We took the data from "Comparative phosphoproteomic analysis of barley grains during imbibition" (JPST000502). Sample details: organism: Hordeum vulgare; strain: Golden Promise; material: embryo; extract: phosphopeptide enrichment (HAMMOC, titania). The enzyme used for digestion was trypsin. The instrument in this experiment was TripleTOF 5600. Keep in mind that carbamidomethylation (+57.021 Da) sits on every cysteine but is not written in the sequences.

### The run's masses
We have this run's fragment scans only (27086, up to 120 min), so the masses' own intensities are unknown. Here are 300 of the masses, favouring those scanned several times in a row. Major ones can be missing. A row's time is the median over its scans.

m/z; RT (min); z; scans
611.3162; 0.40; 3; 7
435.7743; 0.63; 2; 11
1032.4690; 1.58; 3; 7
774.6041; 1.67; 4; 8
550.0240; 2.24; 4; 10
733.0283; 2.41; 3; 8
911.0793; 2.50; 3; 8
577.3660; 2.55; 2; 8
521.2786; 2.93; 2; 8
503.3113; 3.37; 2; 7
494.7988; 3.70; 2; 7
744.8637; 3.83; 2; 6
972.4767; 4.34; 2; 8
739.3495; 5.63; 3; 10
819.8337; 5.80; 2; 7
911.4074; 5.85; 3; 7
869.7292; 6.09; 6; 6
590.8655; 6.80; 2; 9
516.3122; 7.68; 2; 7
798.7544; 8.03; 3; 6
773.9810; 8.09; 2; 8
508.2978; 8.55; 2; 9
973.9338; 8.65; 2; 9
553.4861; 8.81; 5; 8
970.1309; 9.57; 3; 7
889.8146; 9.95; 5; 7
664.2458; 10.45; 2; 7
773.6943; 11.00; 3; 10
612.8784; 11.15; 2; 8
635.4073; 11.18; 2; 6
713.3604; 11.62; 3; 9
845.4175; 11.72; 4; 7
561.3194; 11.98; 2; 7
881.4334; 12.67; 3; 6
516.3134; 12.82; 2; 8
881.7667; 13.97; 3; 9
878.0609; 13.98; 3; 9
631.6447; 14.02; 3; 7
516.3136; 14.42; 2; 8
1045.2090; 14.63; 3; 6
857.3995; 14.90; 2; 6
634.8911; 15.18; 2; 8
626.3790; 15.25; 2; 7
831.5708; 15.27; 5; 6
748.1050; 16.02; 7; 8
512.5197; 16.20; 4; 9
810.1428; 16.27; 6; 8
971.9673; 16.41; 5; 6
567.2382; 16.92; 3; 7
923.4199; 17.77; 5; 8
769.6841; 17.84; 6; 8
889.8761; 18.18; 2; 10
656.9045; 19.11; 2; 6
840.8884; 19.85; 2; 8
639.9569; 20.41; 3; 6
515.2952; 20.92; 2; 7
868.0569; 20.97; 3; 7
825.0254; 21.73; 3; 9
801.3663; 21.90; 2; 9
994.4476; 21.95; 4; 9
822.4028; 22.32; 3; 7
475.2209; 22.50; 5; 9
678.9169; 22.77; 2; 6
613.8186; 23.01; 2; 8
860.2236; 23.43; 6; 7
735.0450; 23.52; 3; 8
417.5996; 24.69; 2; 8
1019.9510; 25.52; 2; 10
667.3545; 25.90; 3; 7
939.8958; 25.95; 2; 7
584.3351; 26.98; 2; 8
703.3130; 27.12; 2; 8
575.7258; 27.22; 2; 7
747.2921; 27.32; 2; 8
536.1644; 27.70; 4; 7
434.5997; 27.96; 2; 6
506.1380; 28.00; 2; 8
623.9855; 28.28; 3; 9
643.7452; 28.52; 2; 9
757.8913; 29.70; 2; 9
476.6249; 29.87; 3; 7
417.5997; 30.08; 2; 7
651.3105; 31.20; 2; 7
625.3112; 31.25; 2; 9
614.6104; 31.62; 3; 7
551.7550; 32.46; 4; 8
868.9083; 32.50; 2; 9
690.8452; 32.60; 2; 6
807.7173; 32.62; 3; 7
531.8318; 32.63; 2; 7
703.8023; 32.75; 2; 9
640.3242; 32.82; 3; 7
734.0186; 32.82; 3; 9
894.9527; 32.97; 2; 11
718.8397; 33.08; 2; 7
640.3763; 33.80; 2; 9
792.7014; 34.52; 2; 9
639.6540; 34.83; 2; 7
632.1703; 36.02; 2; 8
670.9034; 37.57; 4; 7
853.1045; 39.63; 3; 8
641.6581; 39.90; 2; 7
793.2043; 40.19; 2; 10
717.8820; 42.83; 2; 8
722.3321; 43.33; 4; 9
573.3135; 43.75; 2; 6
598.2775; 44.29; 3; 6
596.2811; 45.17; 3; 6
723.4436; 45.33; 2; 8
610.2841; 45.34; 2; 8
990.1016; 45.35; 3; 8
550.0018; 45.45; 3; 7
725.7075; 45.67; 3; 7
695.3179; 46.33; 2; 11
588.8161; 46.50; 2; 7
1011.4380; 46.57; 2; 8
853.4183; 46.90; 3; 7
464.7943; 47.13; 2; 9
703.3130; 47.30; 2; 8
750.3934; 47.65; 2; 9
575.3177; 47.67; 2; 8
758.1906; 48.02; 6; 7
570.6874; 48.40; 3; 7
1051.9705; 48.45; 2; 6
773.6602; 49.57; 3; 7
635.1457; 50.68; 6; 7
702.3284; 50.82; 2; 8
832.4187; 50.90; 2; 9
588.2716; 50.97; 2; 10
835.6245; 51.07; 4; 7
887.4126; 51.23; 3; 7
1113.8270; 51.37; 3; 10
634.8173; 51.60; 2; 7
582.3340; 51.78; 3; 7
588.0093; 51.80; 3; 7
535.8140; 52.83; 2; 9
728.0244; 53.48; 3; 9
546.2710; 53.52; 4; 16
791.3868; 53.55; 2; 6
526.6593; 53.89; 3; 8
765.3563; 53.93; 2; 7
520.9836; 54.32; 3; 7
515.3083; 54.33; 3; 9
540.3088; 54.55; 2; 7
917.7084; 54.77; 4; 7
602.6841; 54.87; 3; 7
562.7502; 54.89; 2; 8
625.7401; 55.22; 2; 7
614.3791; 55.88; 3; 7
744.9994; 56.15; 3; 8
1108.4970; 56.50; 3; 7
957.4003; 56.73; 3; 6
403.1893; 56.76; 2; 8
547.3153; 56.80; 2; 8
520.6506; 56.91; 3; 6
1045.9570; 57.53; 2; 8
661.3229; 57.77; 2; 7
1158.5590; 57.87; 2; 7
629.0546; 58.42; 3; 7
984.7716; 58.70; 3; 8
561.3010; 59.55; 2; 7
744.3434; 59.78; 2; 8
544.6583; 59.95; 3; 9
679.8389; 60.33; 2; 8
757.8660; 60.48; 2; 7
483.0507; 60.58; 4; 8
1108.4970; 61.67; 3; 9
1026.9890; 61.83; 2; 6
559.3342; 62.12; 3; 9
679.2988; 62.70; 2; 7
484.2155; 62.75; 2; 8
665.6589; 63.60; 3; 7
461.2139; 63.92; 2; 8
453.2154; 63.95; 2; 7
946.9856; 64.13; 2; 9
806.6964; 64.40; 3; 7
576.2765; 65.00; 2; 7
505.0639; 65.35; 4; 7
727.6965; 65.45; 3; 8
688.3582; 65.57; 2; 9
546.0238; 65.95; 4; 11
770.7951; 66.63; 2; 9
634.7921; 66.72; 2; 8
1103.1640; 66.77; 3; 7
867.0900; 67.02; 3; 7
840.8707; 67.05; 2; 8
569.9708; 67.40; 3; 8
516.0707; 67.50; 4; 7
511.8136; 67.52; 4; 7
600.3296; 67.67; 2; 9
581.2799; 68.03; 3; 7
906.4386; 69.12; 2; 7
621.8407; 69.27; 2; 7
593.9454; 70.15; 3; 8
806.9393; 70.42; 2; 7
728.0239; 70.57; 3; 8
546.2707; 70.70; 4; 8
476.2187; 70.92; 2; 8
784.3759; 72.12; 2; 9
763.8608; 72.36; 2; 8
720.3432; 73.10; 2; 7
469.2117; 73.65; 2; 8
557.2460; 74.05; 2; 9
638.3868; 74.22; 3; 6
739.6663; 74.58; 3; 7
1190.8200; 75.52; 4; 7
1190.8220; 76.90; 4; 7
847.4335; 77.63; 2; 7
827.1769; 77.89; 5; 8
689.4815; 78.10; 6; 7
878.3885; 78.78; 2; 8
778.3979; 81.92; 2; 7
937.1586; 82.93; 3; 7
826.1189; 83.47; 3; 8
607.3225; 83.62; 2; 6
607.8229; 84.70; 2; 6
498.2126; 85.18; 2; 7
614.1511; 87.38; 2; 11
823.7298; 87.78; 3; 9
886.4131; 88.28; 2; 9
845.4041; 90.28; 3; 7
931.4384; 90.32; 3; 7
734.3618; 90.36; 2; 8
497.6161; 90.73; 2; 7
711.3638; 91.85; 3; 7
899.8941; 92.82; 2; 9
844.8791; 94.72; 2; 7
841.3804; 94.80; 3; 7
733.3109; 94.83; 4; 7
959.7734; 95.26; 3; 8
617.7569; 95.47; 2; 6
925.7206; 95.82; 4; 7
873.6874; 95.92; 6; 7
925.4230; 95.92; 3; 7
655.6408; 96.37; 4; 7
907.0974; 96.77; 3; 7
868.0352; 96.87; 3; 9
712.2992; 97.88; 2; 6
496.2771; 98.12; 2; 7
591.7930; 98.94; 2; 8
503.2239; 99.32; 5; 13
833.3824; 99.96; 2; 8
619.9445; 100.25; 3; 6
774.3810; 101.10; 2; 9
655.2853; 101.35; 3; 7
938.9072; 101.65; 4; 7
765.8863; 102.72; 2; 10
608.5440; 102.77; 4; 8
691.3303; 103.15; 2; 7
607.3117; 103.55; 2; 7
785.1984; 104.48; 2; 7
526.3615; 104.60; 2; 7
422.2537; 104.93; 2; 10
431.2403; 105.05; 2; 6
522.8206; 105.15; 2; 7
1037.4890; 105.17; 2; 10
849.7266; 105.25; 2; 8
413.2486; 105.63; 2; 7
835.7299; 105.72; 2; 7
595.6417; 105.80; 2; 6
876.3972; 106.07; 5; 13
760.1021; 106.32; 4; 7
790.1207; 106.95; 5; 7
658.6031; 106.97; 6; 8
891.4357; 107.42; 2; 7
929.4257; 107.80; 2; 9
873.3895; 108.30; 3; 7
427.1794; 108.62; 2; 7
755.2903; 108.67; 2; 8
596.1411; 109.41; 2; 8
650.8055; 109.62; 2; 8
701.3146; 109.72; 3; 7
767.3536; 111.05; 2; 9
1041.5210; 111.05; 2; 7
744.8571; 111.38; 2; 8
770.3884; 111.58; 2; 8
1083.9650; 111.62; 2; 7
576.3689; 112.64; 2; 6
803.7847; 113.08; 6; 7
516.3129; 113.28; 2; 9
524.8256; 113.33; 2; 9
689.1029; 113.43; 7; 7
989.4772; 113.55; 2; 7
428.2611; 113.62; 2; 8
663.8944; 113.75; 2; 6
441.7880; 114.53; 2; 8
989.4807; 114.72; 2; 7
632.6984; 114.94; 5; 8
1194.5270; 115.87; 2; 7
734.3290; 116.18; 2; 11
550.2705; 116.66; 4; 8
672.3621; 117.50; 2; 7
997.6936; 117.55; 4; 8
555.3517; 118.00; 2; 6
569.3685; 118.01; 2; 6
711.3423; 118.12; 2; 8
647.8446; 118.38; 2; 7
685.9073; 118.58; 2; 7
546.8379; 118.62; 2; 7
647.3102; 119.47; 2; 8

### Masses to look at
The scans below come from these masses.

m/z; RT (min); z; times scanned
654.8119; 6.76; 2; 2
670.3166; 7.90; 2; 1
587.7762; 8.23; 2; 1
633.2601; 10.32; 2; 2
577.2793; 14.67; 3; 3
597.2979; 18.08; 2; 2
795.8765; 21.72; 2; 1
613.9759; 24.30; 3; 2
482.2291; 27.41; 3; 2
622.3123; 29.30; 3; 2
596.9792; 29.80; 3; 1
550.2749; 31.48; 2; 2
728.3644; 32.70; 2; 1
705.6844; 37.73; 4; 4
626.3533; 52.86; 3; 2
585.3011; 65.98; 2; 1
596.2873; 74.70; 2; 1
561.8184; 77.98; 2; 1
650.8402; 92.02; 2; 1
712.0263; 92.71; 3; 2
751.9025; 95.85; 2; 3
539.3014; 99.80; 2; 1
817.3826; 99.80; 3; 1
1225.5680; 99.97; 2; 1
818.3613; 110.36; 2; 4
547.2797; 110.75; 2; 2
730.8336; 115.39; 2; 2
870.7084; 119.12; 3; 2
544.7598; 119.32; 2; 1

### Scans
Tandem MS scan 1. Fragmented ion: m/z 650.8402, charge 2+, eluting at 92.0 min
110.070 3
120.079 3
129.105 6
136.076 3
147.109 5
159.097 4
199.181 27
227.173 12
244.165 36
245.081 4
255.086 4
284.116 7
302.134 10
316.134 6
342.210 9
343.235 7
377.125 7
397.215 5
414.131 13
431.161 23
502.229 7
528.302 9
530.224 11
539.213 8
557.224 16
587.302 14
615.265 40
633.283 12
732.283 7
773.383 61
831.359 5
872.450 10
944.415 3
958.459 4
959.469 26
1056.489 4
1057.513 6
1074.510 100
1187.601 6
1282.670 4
Assigned peaks: 244.17 -> y2; 343.24 -> y3; 587.30 -> y5; 773.38 -> y6; 872.45 -> y7; 959.47 -> y8; 1074.51 -> y9; 1187.60 -> y10; 227.17 -> b2; 528.30 -> b5; 958.46 -> b8; 1057.51 -> b9; 1056.49 -> y9-H2O; 199.18 -> a2; 302.13 -> internal DSV; 502.23 -> internal SVWE; 530.22 -> internal VWED
Candidate: LLDSVWEDVPK
Probability correct: 99%
Other possibilities: none found

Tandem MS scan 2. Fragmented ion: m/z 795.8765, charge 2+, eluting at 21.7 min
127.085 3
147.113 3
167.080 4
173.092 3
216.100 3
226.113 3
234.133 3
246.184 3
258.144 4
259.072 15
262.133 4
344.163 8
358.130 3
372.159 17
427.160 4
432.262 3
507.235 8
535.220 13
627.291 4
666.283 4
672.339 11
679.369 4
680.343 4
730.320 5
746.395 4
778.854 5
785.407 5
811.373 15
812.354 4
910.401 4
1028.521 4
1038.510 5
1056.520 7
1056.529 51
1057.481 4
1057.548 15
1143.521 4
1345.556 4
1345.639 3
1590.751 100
Assigned peaks: 147.11 -> y1; 246.18 -> y2; 672.34 -> y6; 785.41 -> y7; 1056.53 -> y10; 259.07 -> b2; 372.16 -> b3; 535.22 -> b4; 1143.52 -> b10; 1345.56 -> b12; 1038.51 -> y10-H2O; 344.16 -> a3; 1590.75 -> prec
Candidate: [Gln->pyro-Glu]-QM[Oxidation]LYPSSLHSSDVK
Probability correct: 99%
Other possibilities: none found

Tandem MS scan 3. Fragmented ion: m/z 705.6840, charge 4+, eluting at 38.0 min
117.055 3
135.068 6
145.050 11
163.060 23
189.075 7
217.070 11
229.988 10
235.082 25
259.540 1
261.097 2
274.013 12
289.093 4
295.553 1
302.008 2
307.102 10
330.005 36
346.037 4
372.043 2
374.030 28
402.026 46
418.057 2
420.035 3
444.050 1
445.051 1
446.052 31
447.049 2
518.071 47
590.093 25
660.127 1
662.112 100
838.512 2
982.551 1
Assigned peaks: no assignments
Candidate: unidentified

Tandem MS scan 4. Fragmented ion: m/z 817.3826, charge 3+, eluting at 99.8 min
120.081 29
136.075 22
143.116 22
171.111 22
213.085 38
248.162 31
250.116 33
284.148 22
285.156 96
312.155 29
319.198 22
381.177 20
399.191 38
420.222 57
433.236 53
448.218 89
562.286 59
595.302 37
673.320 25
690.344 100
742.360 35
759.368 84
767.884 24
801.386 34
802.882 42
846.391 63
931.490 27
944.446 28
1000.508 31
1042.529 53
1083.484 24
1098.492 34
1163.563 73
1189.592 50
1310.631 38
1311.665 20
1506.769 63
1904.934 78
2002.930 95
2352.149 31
Assigned peaks: 248.16 -> y2; 319.20 -> y3; 433.24 -> y4; 562.29 -> y5; 690.34 -> y6; 931.49 -> y8; 1098.49 -> y9; 802.88 -> y13(2+); 2002.93 -> y17; 1083.48 -> y18(2+); 171.11 -> b2; 285.16 -> b3; 448.22 -> b4; 759.37 -> b7; 846.39 -> b8; 1042.53 -> b10; 1189.59 -> b11; 673.32 -> y6-NH3; 801.39 -> y7-NH3; 1000.51 -> y9-H3PO4; 1163.56 -> y10-H3PO4; 1310.63 -> y11-H3PO4; 1506.77 -> y13-H3PO4; 944.45 -> y16-H2O(2+); 1904.93 -> y17-H3PO4; 143.12 -> a2; 420.22 -> a4; 312.16 -> internal PDV; 399.19 -> internal PDVS; 120.08 -> imm(F); 136.08 -> imm(Y)
Candidate: AVNYPDVSPVFYS[Phospho]LQQENATK
Probability correct: 99%
Other possibilities: none found

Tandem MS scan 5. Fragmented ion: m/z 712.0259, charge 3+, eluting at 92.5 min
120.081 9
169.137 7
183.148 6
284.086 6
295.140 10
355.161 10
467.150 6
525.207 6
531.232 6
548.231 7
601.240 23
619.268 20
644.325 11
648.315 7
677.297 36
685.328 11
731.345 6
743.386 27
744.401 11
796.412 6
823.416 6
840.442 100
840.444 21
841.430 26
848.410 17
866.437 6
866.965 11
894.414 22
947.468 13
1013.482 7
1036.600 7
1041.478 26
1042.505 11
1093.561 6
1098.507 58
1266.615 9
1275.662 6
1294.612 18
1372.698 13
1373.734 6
Assigned peaks: 743.39 -> y6; 840.44 -> y7; 1093.56 -> y10; 644.33 -> b5; 731.35 -> b6; 894.41 -> b7; 1041.48 -> b8; 1098.51 -> b9; 1294.61 -> b11; 823.42 -> y7-NH3; 1013.48 -> a8; 120.08 -> imm(F)
Candidate: RVCIDSYFGPVPPLCTPR
Probability correct: 90%
Other possibilities: none found

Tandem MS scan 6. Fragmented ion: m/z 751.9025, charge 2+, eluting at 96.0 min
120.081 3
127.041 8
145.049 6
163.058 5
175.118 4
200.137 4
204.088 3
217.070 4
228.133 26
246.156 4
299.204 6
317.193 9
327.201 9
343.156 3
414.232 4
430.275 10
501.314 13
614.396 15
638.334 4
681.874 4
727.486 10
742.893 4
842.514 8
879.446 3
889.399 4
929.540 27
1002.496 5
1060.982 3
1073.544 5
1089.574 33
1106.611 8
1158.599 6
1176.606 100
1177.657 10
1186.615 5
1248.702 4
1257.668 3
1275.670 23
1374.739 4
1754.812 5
Assigned peaks: 175.12 -> y1; 246.16 -> y2; 317.19 -> y3; 430.28 -> y4; 501.31 -> y5; 614.40 -> y6; 727.49 -> y7; 842.51 -> y8; 929.54 -> y9; 1089.57 -> y10; 1176.61 -> y11; 1275.67 -> y12; 638.33 -> y12(2+); 1374.74 -> y13; 228.13 -> b3; 327.20 -> b4; 414.23 -> b5; 889.40 -> b9; 1002.50 -> b10; 1073.54 -> b11; 1186.62 -> b12; 1257.67 -> b13; 1158.60 -> y11-H2O; 200.14 -> a3; 742.89 -> prec-H2O(2+)
Candidate: GAVVSCSDILALAAR
Probability correct: 55%
Other possibilities: QVVSCSDILALAAR (prob. 40%)
More than one sequence is compatible with the scan.

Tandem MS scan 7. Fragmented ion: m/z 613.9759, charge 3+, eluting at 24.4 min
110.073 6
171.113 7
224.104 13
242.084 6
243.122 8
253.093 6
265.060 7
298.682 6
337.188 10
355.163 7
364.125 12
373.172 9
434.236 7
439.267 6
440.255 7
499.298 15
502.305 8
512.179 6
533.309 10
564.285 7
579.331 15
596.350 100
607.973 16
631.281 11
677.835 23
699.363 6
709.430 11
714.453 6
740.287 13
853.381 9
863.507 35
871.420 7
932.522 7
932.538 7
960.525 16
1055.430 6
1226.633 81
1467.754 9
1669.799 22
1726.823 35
Assigned peaks: 502.31 -> y4; 714.45 -> y6; 677.84 -> y12(2+); 1467.75 -> y13; 1669.80 -> y15; 1726.82 -> y16; 171.11 -> b2; 373.17 -> b4; 355.16 -> b4-H2O; 607.97 -> prec-H2O(3+); 110.07 -> imm(H)
Candidate: LGSDIGSDHDEVINQIK
Probability correct: 90%
Other possibilities: none found

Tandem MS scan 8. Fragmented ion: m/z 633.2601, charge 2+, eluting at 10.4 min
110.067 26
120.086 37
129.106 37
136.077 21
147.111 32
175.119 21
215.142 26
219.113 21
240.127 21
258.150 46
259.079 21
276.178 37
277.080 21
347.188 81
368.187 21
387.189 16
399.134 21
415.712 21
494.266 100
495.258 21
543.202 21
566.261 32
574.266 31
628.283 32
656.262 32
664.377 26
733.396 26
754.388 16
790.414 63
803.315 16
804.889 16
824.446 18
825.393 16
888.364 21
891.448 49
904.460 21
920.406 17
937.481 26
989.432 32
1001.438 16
Assigned peaks: 147.11 -> y1; 347.19 -> y3; 494.27 -> y4; 664.38 -> y6; 888.36 -> y8; 989.43 -> y9; 277.08 -> b2; 258.15 -> y2-H2O; 733.40 -> y7-H3PO4; 790.41 -> y8-H3PO4; 891.45 -> y9-H3PO4; 259.08 -> b2-H2O; 219.11 -> internal FA
Candidate: EM[Oxidation]TGS[Phospho]GIFAEK
Probability correct: 98%
Other possibilities: none found

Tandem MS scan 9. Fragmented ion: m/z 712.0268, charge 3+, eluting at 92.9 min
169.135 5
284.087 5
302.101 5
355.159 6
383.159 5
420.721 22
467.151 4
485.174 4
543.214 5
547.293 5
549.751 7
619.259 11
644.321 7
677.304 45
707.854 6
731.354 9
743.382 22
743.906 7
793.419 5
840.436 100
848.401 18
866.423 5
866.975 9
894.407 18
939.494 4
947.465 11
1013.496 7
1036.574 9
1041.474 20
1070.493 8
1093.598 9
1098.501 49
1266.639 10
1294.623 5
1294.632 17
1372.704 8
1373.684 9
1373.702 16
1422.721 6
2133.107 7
Same precursor as scan 5 and at about the same time. Recurring here: that scan's b5, b6, b7, b8, b9, b11, y6 and y7.
Assigned peaks: 743.38 -> y6; 840.44 -> y7; 420.72 -> y7(2+); 939.49 -> y8; 1036.57 -> y9; 1093.60 -> y10; 547.29 -> y10(2+); 644.32 -> b5; 731.35 -> b6; 894.41 -> b7; 1041.47 -> b8; 1098.50 -> b9; 549.75 -> b9(2+); 1294.62 -> b11; 1373.68 -> b12-H2O
Candidate: RVCIDSYFGPVPPLCTPR
Probability correct: 90%
Other possibilities: none found

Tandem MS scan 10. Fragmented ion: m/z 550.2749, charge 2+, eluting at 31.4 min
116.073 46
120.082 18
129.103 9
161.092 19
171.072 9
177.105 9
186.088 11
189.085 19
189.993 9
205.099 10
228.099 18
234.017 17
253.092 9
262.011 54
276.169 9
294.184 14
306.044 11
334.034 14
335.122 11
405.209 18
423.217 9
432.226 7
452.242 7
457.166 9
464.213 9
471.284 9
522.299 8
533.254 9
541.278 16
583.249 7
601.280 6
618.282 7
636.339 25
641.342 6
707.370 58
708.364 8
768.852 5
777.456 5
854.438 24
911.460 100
Assigned peaks: 294.18 -> y2; 423.22 -> y3; 522.30 -> y4; 636.34 -> y5; 707.37 -> y6; 854.44 -> y7; 911.46 -> y8; 189.09 -> b2; 464.21 -> b5; 129.10 -> y1-H2O; 276.17 -> y2-H2O; 405.21 -> y3-H2O; 228.10 -> b3-H2O; 161.09 -> a2; 541.28 -> prec-H2O(2+); 186.09 -> internal AN; 205.10 -> internal GF; 432.23 -> internal FANV; 120.08 -> imm(F)
Candidate: STGFANVEFK
Probability correct: 99%
Other possibilities: none found

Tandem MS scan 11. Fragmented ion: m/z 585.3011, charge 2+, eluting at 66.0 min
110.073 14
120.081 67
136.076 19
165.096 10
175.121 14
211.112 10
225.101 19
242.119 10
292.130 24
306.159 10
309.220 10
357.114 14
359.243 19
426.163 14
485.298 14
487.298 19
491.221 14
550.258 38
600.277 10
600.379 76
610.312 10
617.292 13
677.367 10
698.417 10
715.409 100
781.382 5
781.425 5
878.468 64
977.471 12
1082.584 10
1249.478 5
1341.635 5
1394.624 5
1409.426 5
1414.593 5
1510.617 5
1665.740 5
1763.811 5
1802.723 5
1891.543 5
Assigned peaks: 175.12 -> y1; 359.24 -> y3; 487.30 -> y4; 600.38 -> y5; 715.41 -> y6; 878.47 -> y7; 1082.58 -> y9; 292.13 -> b3; 977.47 -> b9-H2O; 426.16 -> internal FYD; 120.08 -> imm(F); 136.08 -> imm(Y)
Candidate: SGFYDLQLAR
Probability correct: 99%
Other possibilities: none found

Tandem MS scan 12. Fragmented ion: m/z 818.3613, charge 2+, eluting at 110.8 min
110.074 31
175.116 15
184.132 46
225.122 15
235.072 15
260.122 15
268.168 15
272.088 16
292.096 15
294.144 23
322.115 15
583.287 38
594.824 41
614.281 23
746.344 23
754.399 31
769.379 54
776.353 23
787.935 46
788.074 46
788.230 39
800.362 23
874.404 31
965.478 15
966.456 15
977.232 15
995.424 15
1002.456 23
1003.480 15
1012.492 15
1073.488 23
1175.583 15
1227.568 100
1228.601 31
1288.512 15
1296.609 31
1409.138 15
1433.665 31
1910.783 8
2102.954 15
Assigned peaks: 175.12 -> y1; 583.29 -> y5; 746.34 -> y6; 874.40 -> y7; 1002.46 -> y8; 1073.49 -> y9; 1227.57 -> y11; 614.28 -> y11(2+); 1296.61 -> y12-H3PO4; 225.12 -> b2-NH3; 769.38 -> prec-H3PO4(2+)
Candidate: LQS[Phospho]PGAQQYYGTSR
Probability correct: 99%
Other possibilities: none found

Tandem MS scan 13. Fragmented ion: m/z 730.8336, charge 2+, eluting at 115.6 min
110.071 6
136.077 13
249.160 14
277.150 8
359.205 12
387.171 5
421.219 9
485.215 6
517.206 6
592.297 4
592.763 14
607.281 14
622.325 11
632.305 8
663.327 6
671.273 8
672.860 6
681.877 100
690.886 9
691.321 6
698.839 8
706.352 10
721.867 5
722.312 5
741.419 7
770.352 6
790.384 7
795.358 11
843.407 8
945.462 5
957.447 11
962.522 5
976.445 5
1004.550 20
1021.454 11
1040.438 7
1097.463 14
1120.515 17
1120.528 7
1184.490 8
Assigned peaks: 485.22 -> y3; 671.27 -> y5; 770.35 -> y6; 1021.45 -> y9; 592.76 -> y10(2+); 277.15 -> b2; 691.32 -> b6; 790.38 -> b7; 976.45 -> b9; 421.22 -> y3-CH4SO; 607.28 -> y5-CH4SO; 706.35 -> y6-CH4SO; 957.45 -> y9-CH4SO; 1120.52 -> y10-CH4SO; 843.41 -> b8-H2O; 249.16 -> a2; 722.31 -> prec-NH3(2+); 110.07 -> imm(H); 136.08 -> imm(Y)
Candidate: YIYGGHVADYM[Oxidation]R
Probability correct: 90%
Other possibilities: none found

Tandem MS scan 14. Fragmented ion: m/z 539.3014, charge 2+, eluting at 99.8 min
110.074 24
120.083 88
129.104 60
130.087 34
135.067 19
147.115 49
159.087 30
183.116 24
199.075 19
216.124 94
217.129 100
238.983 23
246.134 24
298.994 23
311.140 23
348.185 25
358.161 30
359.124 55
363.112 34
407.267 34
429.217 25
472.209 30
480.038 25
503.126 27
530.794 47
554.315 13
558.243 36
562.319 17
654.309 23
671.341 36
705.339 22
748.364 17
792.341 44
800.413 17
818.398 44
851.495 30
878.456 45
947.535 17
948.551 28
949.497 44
Assigned peaks: 147.12 -> y1; 407.27 -> y3; 878.46 -> y7; 949.50 -> y8; 429.22 -> b4; 558.24 -> b5; 671.34 -> b6; 818.40 -> b7; 129.10 -> y1-H2O; 130.09 -> y1-NH3; 183.12 -> b2-NH3; 654.31 -> b6-NH3; 530.79 -> prec-NH3(2+); 358.16 -> internal DEI; 120.08 -> imm(F)
Candidate: KANDEIFIK
Probability correct: 90%
Other possibilities: KANEEVFIK (prob. 10%)
More than one sequence is compatible with the scan.

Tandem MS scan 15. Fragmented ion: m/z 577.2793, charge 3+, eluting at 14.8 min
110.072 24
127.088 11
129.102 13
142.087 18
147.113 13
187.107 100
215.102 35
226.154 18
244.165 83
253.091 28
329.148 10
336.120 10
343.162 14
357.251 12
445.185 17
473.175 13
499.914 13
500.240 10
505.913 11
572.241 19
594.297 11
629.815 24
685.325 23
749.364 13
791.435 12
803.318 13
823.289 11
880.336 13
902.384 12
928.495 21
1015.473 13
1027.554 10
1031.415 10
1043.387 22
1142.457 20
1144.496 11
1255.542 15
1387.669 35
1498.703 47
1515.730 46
Assigned peaks: 147.11 -> y1; 244.17 -> y2; 357.25 -> y3; 791.44 -> y7; 928.50 -> y8; 1027.55 -> y9; 594.30 -> y10(2+); 629.82 -> y11(2+); 1387.67 -> y12; 1515.73 -> y13; 505.91 -> y13(3+); 215.10 -> b2; 343.16 -> b3; 129.10 -> y1-H2O; 226.15 -> y2-H2O; 685.33 -> y12-H2O(2+); 1498.70 -> y13-NH3; 749.36 -> y13-H2O(2+); 187.11 -> a2; 253.09 -> internal HD; 329.15 -> internal QEA; 336.12 -> internal DGY; 473.18 -> internal HDGY; 110.07 -> imm(H)
Candidate: DVQEACVHDGYVLPK
Probability correct: 99%
Other possibilities: none found

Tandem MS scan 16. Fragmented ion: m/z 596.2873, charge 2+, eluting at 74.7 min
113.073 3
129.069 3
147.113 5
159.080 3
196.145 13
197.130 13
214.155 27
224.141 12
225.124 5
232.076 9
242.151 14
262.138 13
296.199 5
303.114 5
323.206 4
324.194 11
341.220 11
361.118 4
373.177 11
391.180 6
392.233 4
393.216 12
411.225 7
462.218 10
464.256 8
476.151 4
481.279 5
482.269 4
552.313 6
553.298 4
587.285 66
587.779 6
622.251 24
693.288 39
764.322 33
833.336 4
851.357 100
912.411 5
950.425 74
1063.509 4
Assigned peaks: 147.11 -> y1; 262.14 -> y2; 391.18 -> y3; 462.22 -> y4; 622.25 -> y5; 693.29 -> y6; 764.32 -> y7; 851.36 -> y8; 950.43 -> y9; 1063.51 -> y10; 242.15 -> b2; 341.22 -> b3; 373.18 -> y3-H2O; 303.11 -> y5-NH3(2+); 833.34 -> y8-H2O; 224.14 -> b2-H2O; 225.12 -> b2-NH3; 323.21 -> b3-H2O; 324.19 -> b3-NH3; 411.23 -> b4-NH3; 481.28 -> b5-H2O; 482.27 -> b5-NH3; 552.31 -> b6-H2O; 553.30 -> b6-NH3; 912.41 -> b9-H2O; 214.16 -> a2; 587.29 -> prec-H2O(2+); 587.78 -> prec-NH3(2+); 232.08 -> internal AC; 361.12 -> internal CAE
Candidate: QLVSAACAEDK
Probability correct: 99%
Other possibilities: none found

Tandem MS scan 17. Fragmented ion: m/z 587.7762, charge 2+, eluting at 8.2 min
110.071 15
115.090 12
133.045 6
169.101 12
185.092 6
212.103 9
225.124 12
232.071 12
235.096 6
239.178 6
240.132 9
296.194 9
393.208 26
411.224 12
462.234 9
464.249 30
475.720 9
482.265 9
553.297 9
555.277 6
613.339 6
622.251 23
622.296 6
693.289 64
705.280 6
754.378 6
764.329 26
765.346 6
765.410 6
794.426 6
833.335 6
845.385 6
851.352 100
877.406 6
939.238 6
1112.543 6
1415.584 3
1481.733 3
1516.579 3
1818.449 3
Relative to scan 16, this peptide measures about 17.02 Da lighter. The peaks in common include scan 16's y5, y6, y7 and y8. Moved by the same mass: that scan's b2 to 225.12.
Assigned peaks: 622.25 -> y5; 693.29 -> y6; 764.33 -> y7; 851.35 -> y8; 475.72 -> y9(2+); 225.12 -> b2; 411.22 -> b4; 482.27 -> b5; 553.30 -> b6; 833.34 -> y8-H2O; 393.21 -> b4-H2O; 464.25 -> b5-H2O; 296.19 -> a3; 133.05 -> imm(C(cam))
Candidate: [Gln->pyro-Glu]-QLVSAACAEDK
Probability correct: 99%
Other possibilities: none found

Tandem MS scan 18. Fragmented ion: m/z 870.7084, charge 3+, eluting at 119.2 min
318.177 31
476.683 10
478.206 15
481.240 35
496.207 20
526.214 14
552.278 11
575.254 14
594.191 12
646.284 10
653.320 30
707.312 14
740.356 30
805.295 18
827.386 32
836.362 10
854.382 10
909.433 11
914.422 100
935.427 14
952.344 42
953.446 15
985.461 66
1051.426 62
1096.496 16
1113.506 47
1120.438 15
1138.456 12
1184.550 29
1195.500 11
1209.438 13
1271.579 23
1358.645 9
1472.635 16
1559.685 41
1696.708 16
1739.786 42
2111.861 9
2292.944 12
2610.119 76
Assigned peaks: 318.18 -> y3; 481.24 -> y4; 552.28 -> y5; 653.32 -> y6; 740.36 -> y7; 827.39 -> y8; 914.42 -> y9; 985.46 -> y10; 1113.51 -> y11; 1184.55 -> y12; 1271.58 -> y13; 1358.65 -> y14; 1472.64 -> y16; 1559.69 -> y17; 594.19 -> b5; 805.30 -> b7; 952.34 -> b8; 476.68 -> b8(2+); 1051.43 -> b9; 526.21 -> b9(2+); 1138.46 -> b10; 1195.50 -> b11; 1696.71 -> b17; 2292.94 -> b23; 1096.50 -> y11-NH3; 496.21 -> b5-H3PO4; 707.31 -> b7-H3PO4; 854.38 -> b8-H3PO4; 953.45 -> b9-H3PO4; 1120.44 -> b10-H2O; 2111.86 -> b22-H2O; 2610.12 -> prec
Candidate: HSTST[Phospho]PNFVSGGSSAQASSSTAYGNK
Probability correct: 40%
Other possibilities: HS[Phospho]TSTPNFVSGGSSAQASSSTAYGNK (prob. 25%); HSTS[Phospho]TPNFVSGGSSAQASSSTAYGNK (prob. 20%); HST[Phospho]STPNFVSGGSSAQASSSTAYGNK (prob. 10%)
These differ only in where the modification sits.

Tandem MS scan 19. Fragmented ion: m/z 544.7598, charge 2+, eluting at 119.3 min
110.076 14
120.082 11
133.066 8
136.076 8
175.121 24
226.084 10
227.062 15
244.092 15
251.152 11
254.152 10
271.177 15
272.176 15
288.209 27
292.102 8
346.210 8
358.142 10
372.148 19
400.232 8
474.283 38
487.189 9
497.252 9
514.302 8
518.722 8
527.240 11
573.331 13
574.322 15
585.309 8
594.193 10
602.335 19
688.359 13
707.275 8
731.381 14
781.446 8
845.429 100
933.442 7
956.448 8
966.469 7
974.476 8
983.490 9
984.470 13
Assigned peaks: 175.12 -> y1; 474.28 -> y3; 602.34 -> y4; 731.38 -> y5; 845.43 -> y6; 244.09 -> b2; 358.14 -> b3; 271.18 -> y2-NH3; 585.31 -> y4-NH3; 956.45 -> y7-NH3; 226.08 -> b2-H2O
Candidate: DQNEQWIR
Probability correct: 98%
Other possibilities: none found

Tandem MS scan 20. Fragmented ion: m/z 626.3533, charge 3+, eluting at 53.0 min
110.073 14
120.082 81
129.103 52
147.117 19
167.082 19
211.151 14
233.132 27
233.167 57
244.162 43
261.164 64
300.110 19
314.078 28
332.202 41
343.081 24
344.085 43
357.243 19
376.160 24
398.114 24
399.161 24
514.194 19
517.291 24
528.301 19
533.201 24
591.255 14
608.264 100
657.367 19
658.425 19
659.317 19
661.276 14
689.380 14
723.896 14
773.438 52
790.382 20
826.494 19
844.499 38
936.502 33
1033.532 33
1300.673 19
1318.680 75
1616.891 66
Assigned peaks: 244.16 -> y2; 357.24 -> y3; 658.43 -> y6; 773.44 -> y7; 936.50 -> y8; 517.29 -> y9(2+); 1318.68 -> y12; 723.90 -> y13(2+); 1616.89 -> y15; 261.16 -> b2; 332.20 -> b3; 844.50 -> b8; 129.10 -> y1-H2O; 1300.67 -> y12-H2O; 826.49 -> b8-H2O; 233.17 -> a2; 120.08 -> imm(F)
Candidate: FLAVKPSTPYDTTVLPK
Probability correct: 99%
Other possibilities: none found

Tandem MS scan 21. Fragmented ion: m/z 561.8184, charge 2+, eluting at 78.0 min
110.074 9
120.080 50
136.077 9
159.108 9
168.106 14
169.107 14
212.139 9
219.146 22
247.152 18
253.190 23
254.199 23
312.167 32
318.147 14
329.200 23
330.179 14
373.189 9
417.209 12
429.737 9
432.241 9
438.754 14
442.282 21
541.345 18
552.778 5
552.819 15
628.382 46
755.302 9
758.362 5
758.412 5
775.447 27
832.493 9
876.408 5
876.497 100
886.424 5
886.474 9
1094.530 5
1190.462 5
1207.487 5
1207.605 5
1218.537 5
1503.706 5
Assigned peaks: 329.20 -> y3; 442.28 -> y4; 541.35 -> y5; 628.38 -> y6; 775.45 -> y7; 876.50 -> y8; 438.75 -> y8(2+); 312.17 -> y3-NH3; 758.41 -> y7-NH3; 330.18 -> b3-H2O; 219.15 -> a2; 552.82 -> prec-H2O(2+); 120.08 -> imm(F)
Candidate: FVTFSVIGPR
Probability correct: 99%
Other possibilities: none found

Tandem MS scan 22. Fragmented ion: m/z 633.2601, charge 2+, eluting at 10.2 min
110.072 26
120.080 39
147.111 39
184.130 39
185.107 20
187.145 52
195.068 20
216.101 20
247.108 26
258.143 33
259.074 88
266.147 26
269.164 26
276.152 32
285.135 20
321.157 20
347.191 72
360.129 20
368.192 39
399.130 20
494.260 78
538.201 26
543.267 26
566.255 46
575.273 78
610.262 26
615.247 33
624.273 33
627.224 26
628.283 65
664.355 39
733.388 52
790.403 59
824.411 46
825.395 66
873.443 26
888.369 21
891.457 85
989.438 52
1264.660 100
Same precursor as scan 8 and at about the same time. Recurring here: scan 8's y1, y3, y4, y8 and y9.
Assigned peaks: 147.11 -> y1; 276.15 -> y2; 347.19 -> y3; 494.26 -> y4; 664.36 -> y6; 888.37 -> y8; 989.44 -> y9; 258.14 -> y2-H2O; 733.39 -> y7-H3PO4; 790.40 -> y8-H3PO4; 891.46 -> y9-H3PO4; 259.07 -> b2-H2O; 360.13 -> b3-H2O; 120.08 -> imm(F)
Candidate: EM[Oxidation]TGS[Phospho]GIFAEK
Probability correct: 99%
Other possibilities: none found

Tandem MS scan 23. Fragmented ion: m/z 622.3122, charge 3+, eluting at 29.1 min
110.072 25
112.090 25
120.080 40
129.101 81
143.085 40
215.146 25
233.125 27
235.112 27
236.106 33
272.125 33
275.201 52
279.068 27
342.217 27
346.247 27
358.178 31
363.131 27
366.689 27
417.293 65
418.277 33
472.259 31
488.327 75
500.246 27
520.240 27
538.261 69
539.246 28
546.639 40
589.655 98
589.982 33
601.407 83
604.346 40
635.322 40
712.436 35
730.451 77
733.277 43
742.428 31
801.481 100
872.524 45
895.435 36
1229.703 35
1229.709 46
Assigned peaks: 346.25 -> y3; 488.33 -> y5; 601.41 -> y6; 730.45 -> y7; 801.48 -> y8; 872.52 -> y9; 1229.70 -> y12; 733.28 -> b8; 712.44 -> y7-H2O; 272.13 -> internal AAE; 342.22 -> internal AAAK; 358.18 -> internal PPY
Candidate: [Acetyl]-M[Oxidation]SGSAGSPPYAAELAAAKK
Probability correct: 90%
Other possibilities: none found

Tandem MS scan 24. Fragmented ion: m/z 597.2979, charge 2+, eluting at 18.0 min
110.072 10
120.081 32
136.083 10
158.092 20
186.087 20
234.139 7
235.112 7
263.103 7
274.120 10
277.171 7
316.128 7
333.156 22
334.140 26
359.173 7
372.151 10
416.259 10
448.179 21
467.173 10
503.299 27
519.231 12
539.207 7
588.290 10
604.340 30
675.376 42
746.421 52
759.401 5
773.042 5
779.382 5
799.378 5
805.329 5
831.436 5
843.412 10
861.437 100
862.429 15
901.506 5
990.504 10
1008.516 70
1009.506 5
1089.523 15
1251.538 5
Assigned peaks: 416.26 -> y4; 503.30 -> y5; 604.34 -> y6; 675.38 -> y7; 746.42 -> y8; 861.44 -> y9; 1008.52 -> y10; 186.09 -> b2; 333.16 -> b3; 448.18 -> b4; 990.50 -> y10-H2O; 316.13 -> b3-NH3; 158.09 -> a2; 588.29 -> prec-H2O(2+); 263.10 -> internal FD; 334.14 -> internal AFD; 120.08 -> imm(F)
Candidate: NAFDAATSGIAR
Probability correct: 99%
Other possibilities: none found

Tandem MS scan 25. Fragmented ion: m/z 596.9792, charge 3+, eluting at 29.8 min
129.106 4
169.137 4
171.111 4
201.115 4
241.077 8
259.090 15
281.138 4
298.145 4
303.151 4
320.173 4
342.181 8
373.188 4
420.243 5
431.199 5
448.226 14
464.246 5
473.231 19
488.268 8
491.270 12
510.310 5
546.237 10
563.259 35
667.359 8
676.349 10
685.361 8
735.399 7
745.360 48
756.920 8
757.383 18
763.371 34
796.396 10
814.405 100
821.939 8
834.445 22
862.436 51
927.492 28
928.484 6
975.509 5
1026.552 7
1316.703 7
Assigned peaks: 473.23 -> y4; 757.38 -> y6; 814.41 -> y7; 927.49 -> y8; 464.25 -> y8(2+); 1026.55 -> y9; 320.17 -> b2; 448.23 -> b3; 563.26 -> b4; 676.35 -> b5; 763.37 -> b6; 862.44 -> b7; 975.51 -> b8; 488.27 -> b8(2+); 1316.70 -> b11; 756.92 -> b13(2+); 259.09 -> y2-H2O; 796.40 -> y7-H2O; 303.15 -> b2-NH3; 431.20 -> b3-NH3; 546.24 -> b4-NH3; 745.36 -> b6-H2O; 373.19 -> b6-H2O(2+); 420.24 -> a3; 834.45 -> a7; 171.11 -> internal LG
Candidate: RYQDISVLGQRPVEE
Probability correct: 99%
Other possibilities: none found

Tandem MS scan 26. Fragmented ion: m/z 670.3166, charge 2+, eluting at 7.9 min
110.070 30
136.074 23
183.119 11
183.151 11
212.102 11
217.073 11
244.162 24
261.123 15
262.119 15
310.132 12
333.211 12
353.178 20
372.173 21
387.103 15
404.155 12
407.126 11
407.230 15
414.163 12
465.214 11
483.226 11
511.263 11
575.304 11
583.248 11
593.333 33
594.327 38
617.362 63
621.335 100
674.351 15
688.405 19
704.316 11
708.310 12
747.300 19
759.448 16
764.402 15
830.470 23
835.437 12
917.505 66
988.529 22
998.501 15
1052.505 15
Assigned peaks: 244.16 -> y2; 407.23 -> y3; 617.36 -> y5; 688.41 -> y6; 759.45 -> y7; 830.47 -> y8; 917.51 -> y9; 988.53 -> y10; 483.23 -> b6-H3PO4; 835.44 -> b10-H3PO4; 998.50 -> b11-H3PO4; 621.34 -> prec-H3PO4(2+); 261.12 -> internal YP; 136.07 -> imm(Y)
Candidate: S[Phospho]PSASAAAPLYPK
Probability correct: 95%
Other possibilities: none found

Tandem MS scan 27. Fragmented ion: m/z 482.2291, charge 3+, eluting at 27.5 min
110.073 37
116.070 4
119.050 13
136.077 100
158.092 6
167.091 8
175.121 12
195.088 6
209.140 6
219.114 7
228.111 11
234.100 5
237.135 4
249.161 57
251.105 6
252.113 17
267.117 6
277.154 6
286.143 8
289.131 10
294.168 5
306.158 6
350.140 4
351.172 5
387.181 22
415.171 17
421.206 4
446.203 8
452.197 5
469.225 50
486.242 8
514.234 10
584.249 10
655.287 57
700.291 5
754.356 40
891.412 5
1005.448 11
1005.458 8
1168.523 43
Against scan 13, this peptide measures about 15.99 Da lighter. Recurring here: that scan's b2. Moved by the same mass: scan 13's y3 to 469.23, y5 to 655.29, y6 to 754.36, y9 to 1005.46.
Assigned peaks: 175.12 -> y1; 306.16 -> y2; 469.23 -> y3; 584.25 -> y4; 655.29 -> y5; 754.36 -> y6; 891.41 -> y7; 446.20 -> y7(2+); 1005.46 -> y9; 1168.52 -> y10; 277.15 -> b2; 158.09 -> y1-NH3; 289.13 -> y2-NH3; 452.20 -> y3-NH3; 249.16 -> a2; 167.09 -> internal GH-CO; 195.09 -> internal GH; 209.14 -> internal HV-CO; 237.14 -> internal HV; 415.17 -> internal YGGH; 110.07 -> imm(H); 136.08 -> imm(Y)
Candidate: YIYGGHVADYMR
Probability correct: 99%
Other possibilities: none found

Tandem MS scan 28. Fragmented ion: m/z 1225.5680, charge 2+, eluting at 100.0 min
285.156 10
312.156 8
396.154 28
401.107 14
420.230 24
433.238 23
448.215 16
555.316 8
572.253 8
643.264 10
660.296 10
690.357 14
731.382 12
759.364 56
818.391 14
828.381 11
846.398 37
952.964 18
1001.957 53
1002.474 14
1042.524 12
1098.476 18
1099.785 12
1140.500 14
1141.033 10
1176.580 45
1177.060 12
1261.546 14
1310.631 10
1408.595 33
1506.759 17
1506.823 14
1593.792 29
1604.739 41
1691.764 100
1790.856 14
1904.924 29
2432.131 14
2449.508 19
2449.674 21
Same neutral mass as scan 4, at another charge and at about the same time. Recurring here: scan 4's b3, b4, b7, b8, b10, y4 and y9.
Assigned peaks: 433.24 -> y4; 818.39 -> y7; 1098.48 -> y9; 1261.55 -> y10; 1408.60 -> y11; 1604.74 -> y13; 1691.76 -> y14; 1790.86 -> y15; 1001.96 -> y17(2+); 1140.50 -> y19(2+); 285.16 -> b3; 448.22 -> b4; 660.30 -> b6; 759.36 -> b7; 846.40 -> b8; 1042.52 -> b10; 1310.63 -> y11-H3PO4; 1506.76 -> y13-H3PO4; 1593.79 -> y14-H3PO4; 1904.92 -> y17-H3PO4; 952.96 -> y17-H3PO4(2+); 643.26 -> b6-NH3; 828.38 -> b8-H2O; 1176.58 -> prec-H3PO4(2+); 312.16 -> internal PDV
Candidate: AVNYPDVSPVFYS[Phospho]LQQENATK
Probability correct: 95%
Other possibilities: none found

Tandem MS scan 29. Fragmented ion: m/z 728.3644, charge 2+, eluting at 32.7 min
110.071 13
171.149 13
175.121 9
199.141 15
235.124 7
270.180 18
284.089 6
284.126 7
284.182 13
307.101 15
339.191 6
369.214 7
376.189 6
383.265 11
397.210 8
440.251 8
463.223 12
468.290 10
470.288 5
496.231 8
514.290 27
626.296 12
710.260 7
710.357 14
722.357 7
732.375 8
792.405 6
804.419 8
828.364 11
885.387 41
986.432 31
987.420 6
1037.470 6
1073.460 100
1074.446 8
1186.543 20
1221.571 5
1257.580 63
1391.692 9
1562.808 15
Assigned peaks: 175.12 -> y1; 376.19 -> y4; 463.22 -> y5; 626.30 -> y6; 828.36 -> y7; 885.39 -> y8; 986.43 -> y9; 1073.46 -> y10; 1186.54 -> y11; 1257.58 -> y12; 199.14 -> b2; 270.18 -> b3; 383.27 -> b4; 470.29 -> b5; 171.15 -> a2
Candidate: VVALSTGW[Oxidation]YSGGSR
Probability correct: 90%
Other possibilities: none found

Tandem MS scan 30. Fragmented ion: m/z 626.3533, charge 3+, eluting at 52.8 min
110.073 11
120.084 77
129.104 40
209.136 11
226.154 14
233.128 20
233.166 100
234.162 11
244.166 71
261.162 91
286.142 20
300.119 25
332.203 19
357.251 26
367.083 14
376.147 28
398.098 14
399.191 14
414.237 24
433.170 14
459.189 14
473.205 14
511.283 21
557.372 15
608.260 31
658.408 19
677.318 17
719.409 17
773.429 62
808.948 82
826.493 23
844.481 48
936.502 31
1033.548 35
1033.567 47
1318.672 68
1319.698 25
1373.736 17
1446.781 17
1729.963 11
Same precursor as scan 20 and at about the same time. Shared peaks include scan 20's b2, b3, b8, y2, y3, y7, y8 and y12.
Assigned peaks: 244.17 -> y2; 357.25 -> y3; 557.37 -> y5; 658.41 -> y6; 773.43 -> y7; 936.50 -> y8; 1033.55 -> y9; 1318.67 -> y12; 1446.78 -> y13; 808.95 -> y15(2+); 1729.96 -> y16; 261.16 -> b2; 332.20 -> b3; 844.48 -> b8; 226.15 -> y2-H2O; 826.49 -> b8-H2O; 414.24 -> b8-NH3(2+); 233.17 -> a2; 376.15 -> internal PYD
Candidate: FLAVKPSTPYDTTVLPK
Probability correct: 99%
Other possibilities: none found

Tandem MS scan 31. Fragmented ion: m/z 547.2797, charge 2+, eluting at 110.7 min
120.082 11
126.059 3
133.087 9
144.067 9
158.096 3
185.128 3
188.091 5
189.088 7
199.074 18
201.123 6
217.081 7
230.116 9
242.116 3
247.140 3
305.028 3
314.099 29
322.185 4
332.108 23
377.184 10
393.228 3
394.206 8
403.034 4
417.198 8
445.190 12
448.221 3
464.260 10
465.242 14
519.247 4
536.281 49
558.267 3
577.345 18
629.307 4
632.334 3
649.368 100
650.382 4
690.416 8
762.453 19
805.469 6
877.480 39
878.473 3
Assigned peaks: 536.28 -> y4; 649.37 -> y5; 762.45 -> y6; 332.11 -> b3; 445.19 -> b4; 558.27 -> b5; 519.25 -> y4-NH3; 632.33 -> y5-NH3; 314.10 -> b3-H2O; 417.20 -> a4; 120.08 -> imm(F)
Candidate: SDELLNQFK
Probability correct: 35%
Other possibilities: SEDLLNQFK (prob. 10%)
The peaks leave doubt about the order of one residue pair.

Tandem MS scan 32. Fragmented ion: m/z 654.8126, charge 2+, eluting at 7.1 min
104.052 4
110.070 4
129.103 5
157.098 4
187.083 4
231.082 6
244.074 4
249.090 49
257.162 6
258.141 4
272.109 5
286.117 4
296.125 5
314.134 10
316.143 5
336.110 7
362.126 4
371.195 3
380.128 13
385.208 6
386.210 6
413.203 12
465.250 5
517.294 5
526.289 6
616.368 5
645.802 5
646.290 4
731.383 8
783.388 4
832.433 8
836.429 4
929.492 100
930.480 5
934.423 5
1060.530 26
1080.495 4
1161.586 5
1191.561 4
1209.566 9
Assigned peaks: 517.29 -> y4; 616.37 -> y5; 731.38 -> y6; 832.43 -> y7; 929.49 -> y8; 465.25 -> y8(2+); 1060.53 -> y9; 1161.59 -> y10; 249.09 -> b2; 380.13 -> b3; 129.10 -> y1-H2O; 257.16 -> y2-H2O; 258.14 -> y2-NH3; 386.21 -> y3-H2O; 231.08 -> b2-H2O; 362.13 -> b3-H2O; 645.80 -> prec-H2O(2+); 646.29 -> prec-NH3(2+); 296.13 -> internal PTD-H2O; 314.13 -> internal PTD; 413.20 -> internal PTDV; 526.29 -> internal PTDVI; 104.05 -> imm(M)
Candidate: M[Oxidation]TMPTDVIEQK
Probability correct: 99%
Other possibilities: none found

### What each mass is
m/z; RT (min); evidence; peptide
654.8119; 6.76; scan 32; M[Oxidation]TMPTDVIEQK
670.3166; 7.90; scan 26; S[Phospho]PSASAAAPLYPK
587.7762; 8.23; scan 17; [Gln->pyro-Glu]-QLVSAACAEDK
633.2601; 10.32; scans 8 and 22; EM[Oxidation]TGS[Phospho]GIFAEK
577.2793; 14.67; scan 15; DVQEACVHDGYVLPK
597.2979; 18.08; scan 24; NAFDAATSGIAR
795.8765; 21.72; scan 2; [Gln->pyro-Glu]-QM[Oxidation]LYPSSLHSSDVK
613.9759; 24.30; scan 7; LGSDIGSDHDEVINQIK
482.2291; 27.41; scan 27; YIYGGHVADYMR
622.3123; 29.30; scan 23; [Acetyl]-M[Oxidation]SGSAGSPPYAAELAAAKK
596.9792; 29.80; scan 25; RYQDISVLGQRPVEE
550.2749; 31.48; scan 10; STGFANVEFK
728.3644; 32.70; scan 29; VVALSTGW[Oxidation]YSGGSR
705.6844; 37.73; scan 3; not assigned
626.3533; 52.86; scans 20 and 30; FLAVKPSTPYDTTVLPK
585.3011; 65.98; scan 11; SGFYDLQLAR
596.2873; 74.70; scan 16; QLVSAACAEDK
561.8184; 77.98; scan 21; FVTFSVIGPR
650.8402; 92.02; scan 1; LLDSVWEDVPK
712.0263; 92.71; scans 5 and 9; RVCIDSYFGPVPPLCTPR
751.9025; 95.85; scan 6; GAVVSCSDILALAAR (uncertain)
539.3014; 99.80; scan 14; KANDEIFIK
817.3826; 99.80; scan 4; AVNYPDVSPVFYS[Phospho]LQQENATK
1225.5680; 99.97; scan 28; AVNYPDVSPVFYS[Phospho]LQQENATK
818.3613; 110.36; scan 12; LQS[Phospho]PGAQQYYGTSR
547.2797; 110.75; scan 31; SDELLNQFK (only a guess)
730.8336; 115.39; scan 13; YIYGGHVADYM[Oxidation]R
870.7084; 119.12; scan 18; HSTST[Phospho]PNFVSGGSSAQASSSTAYGNK (site uncertain)
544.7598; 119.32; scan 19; DQNEQWIR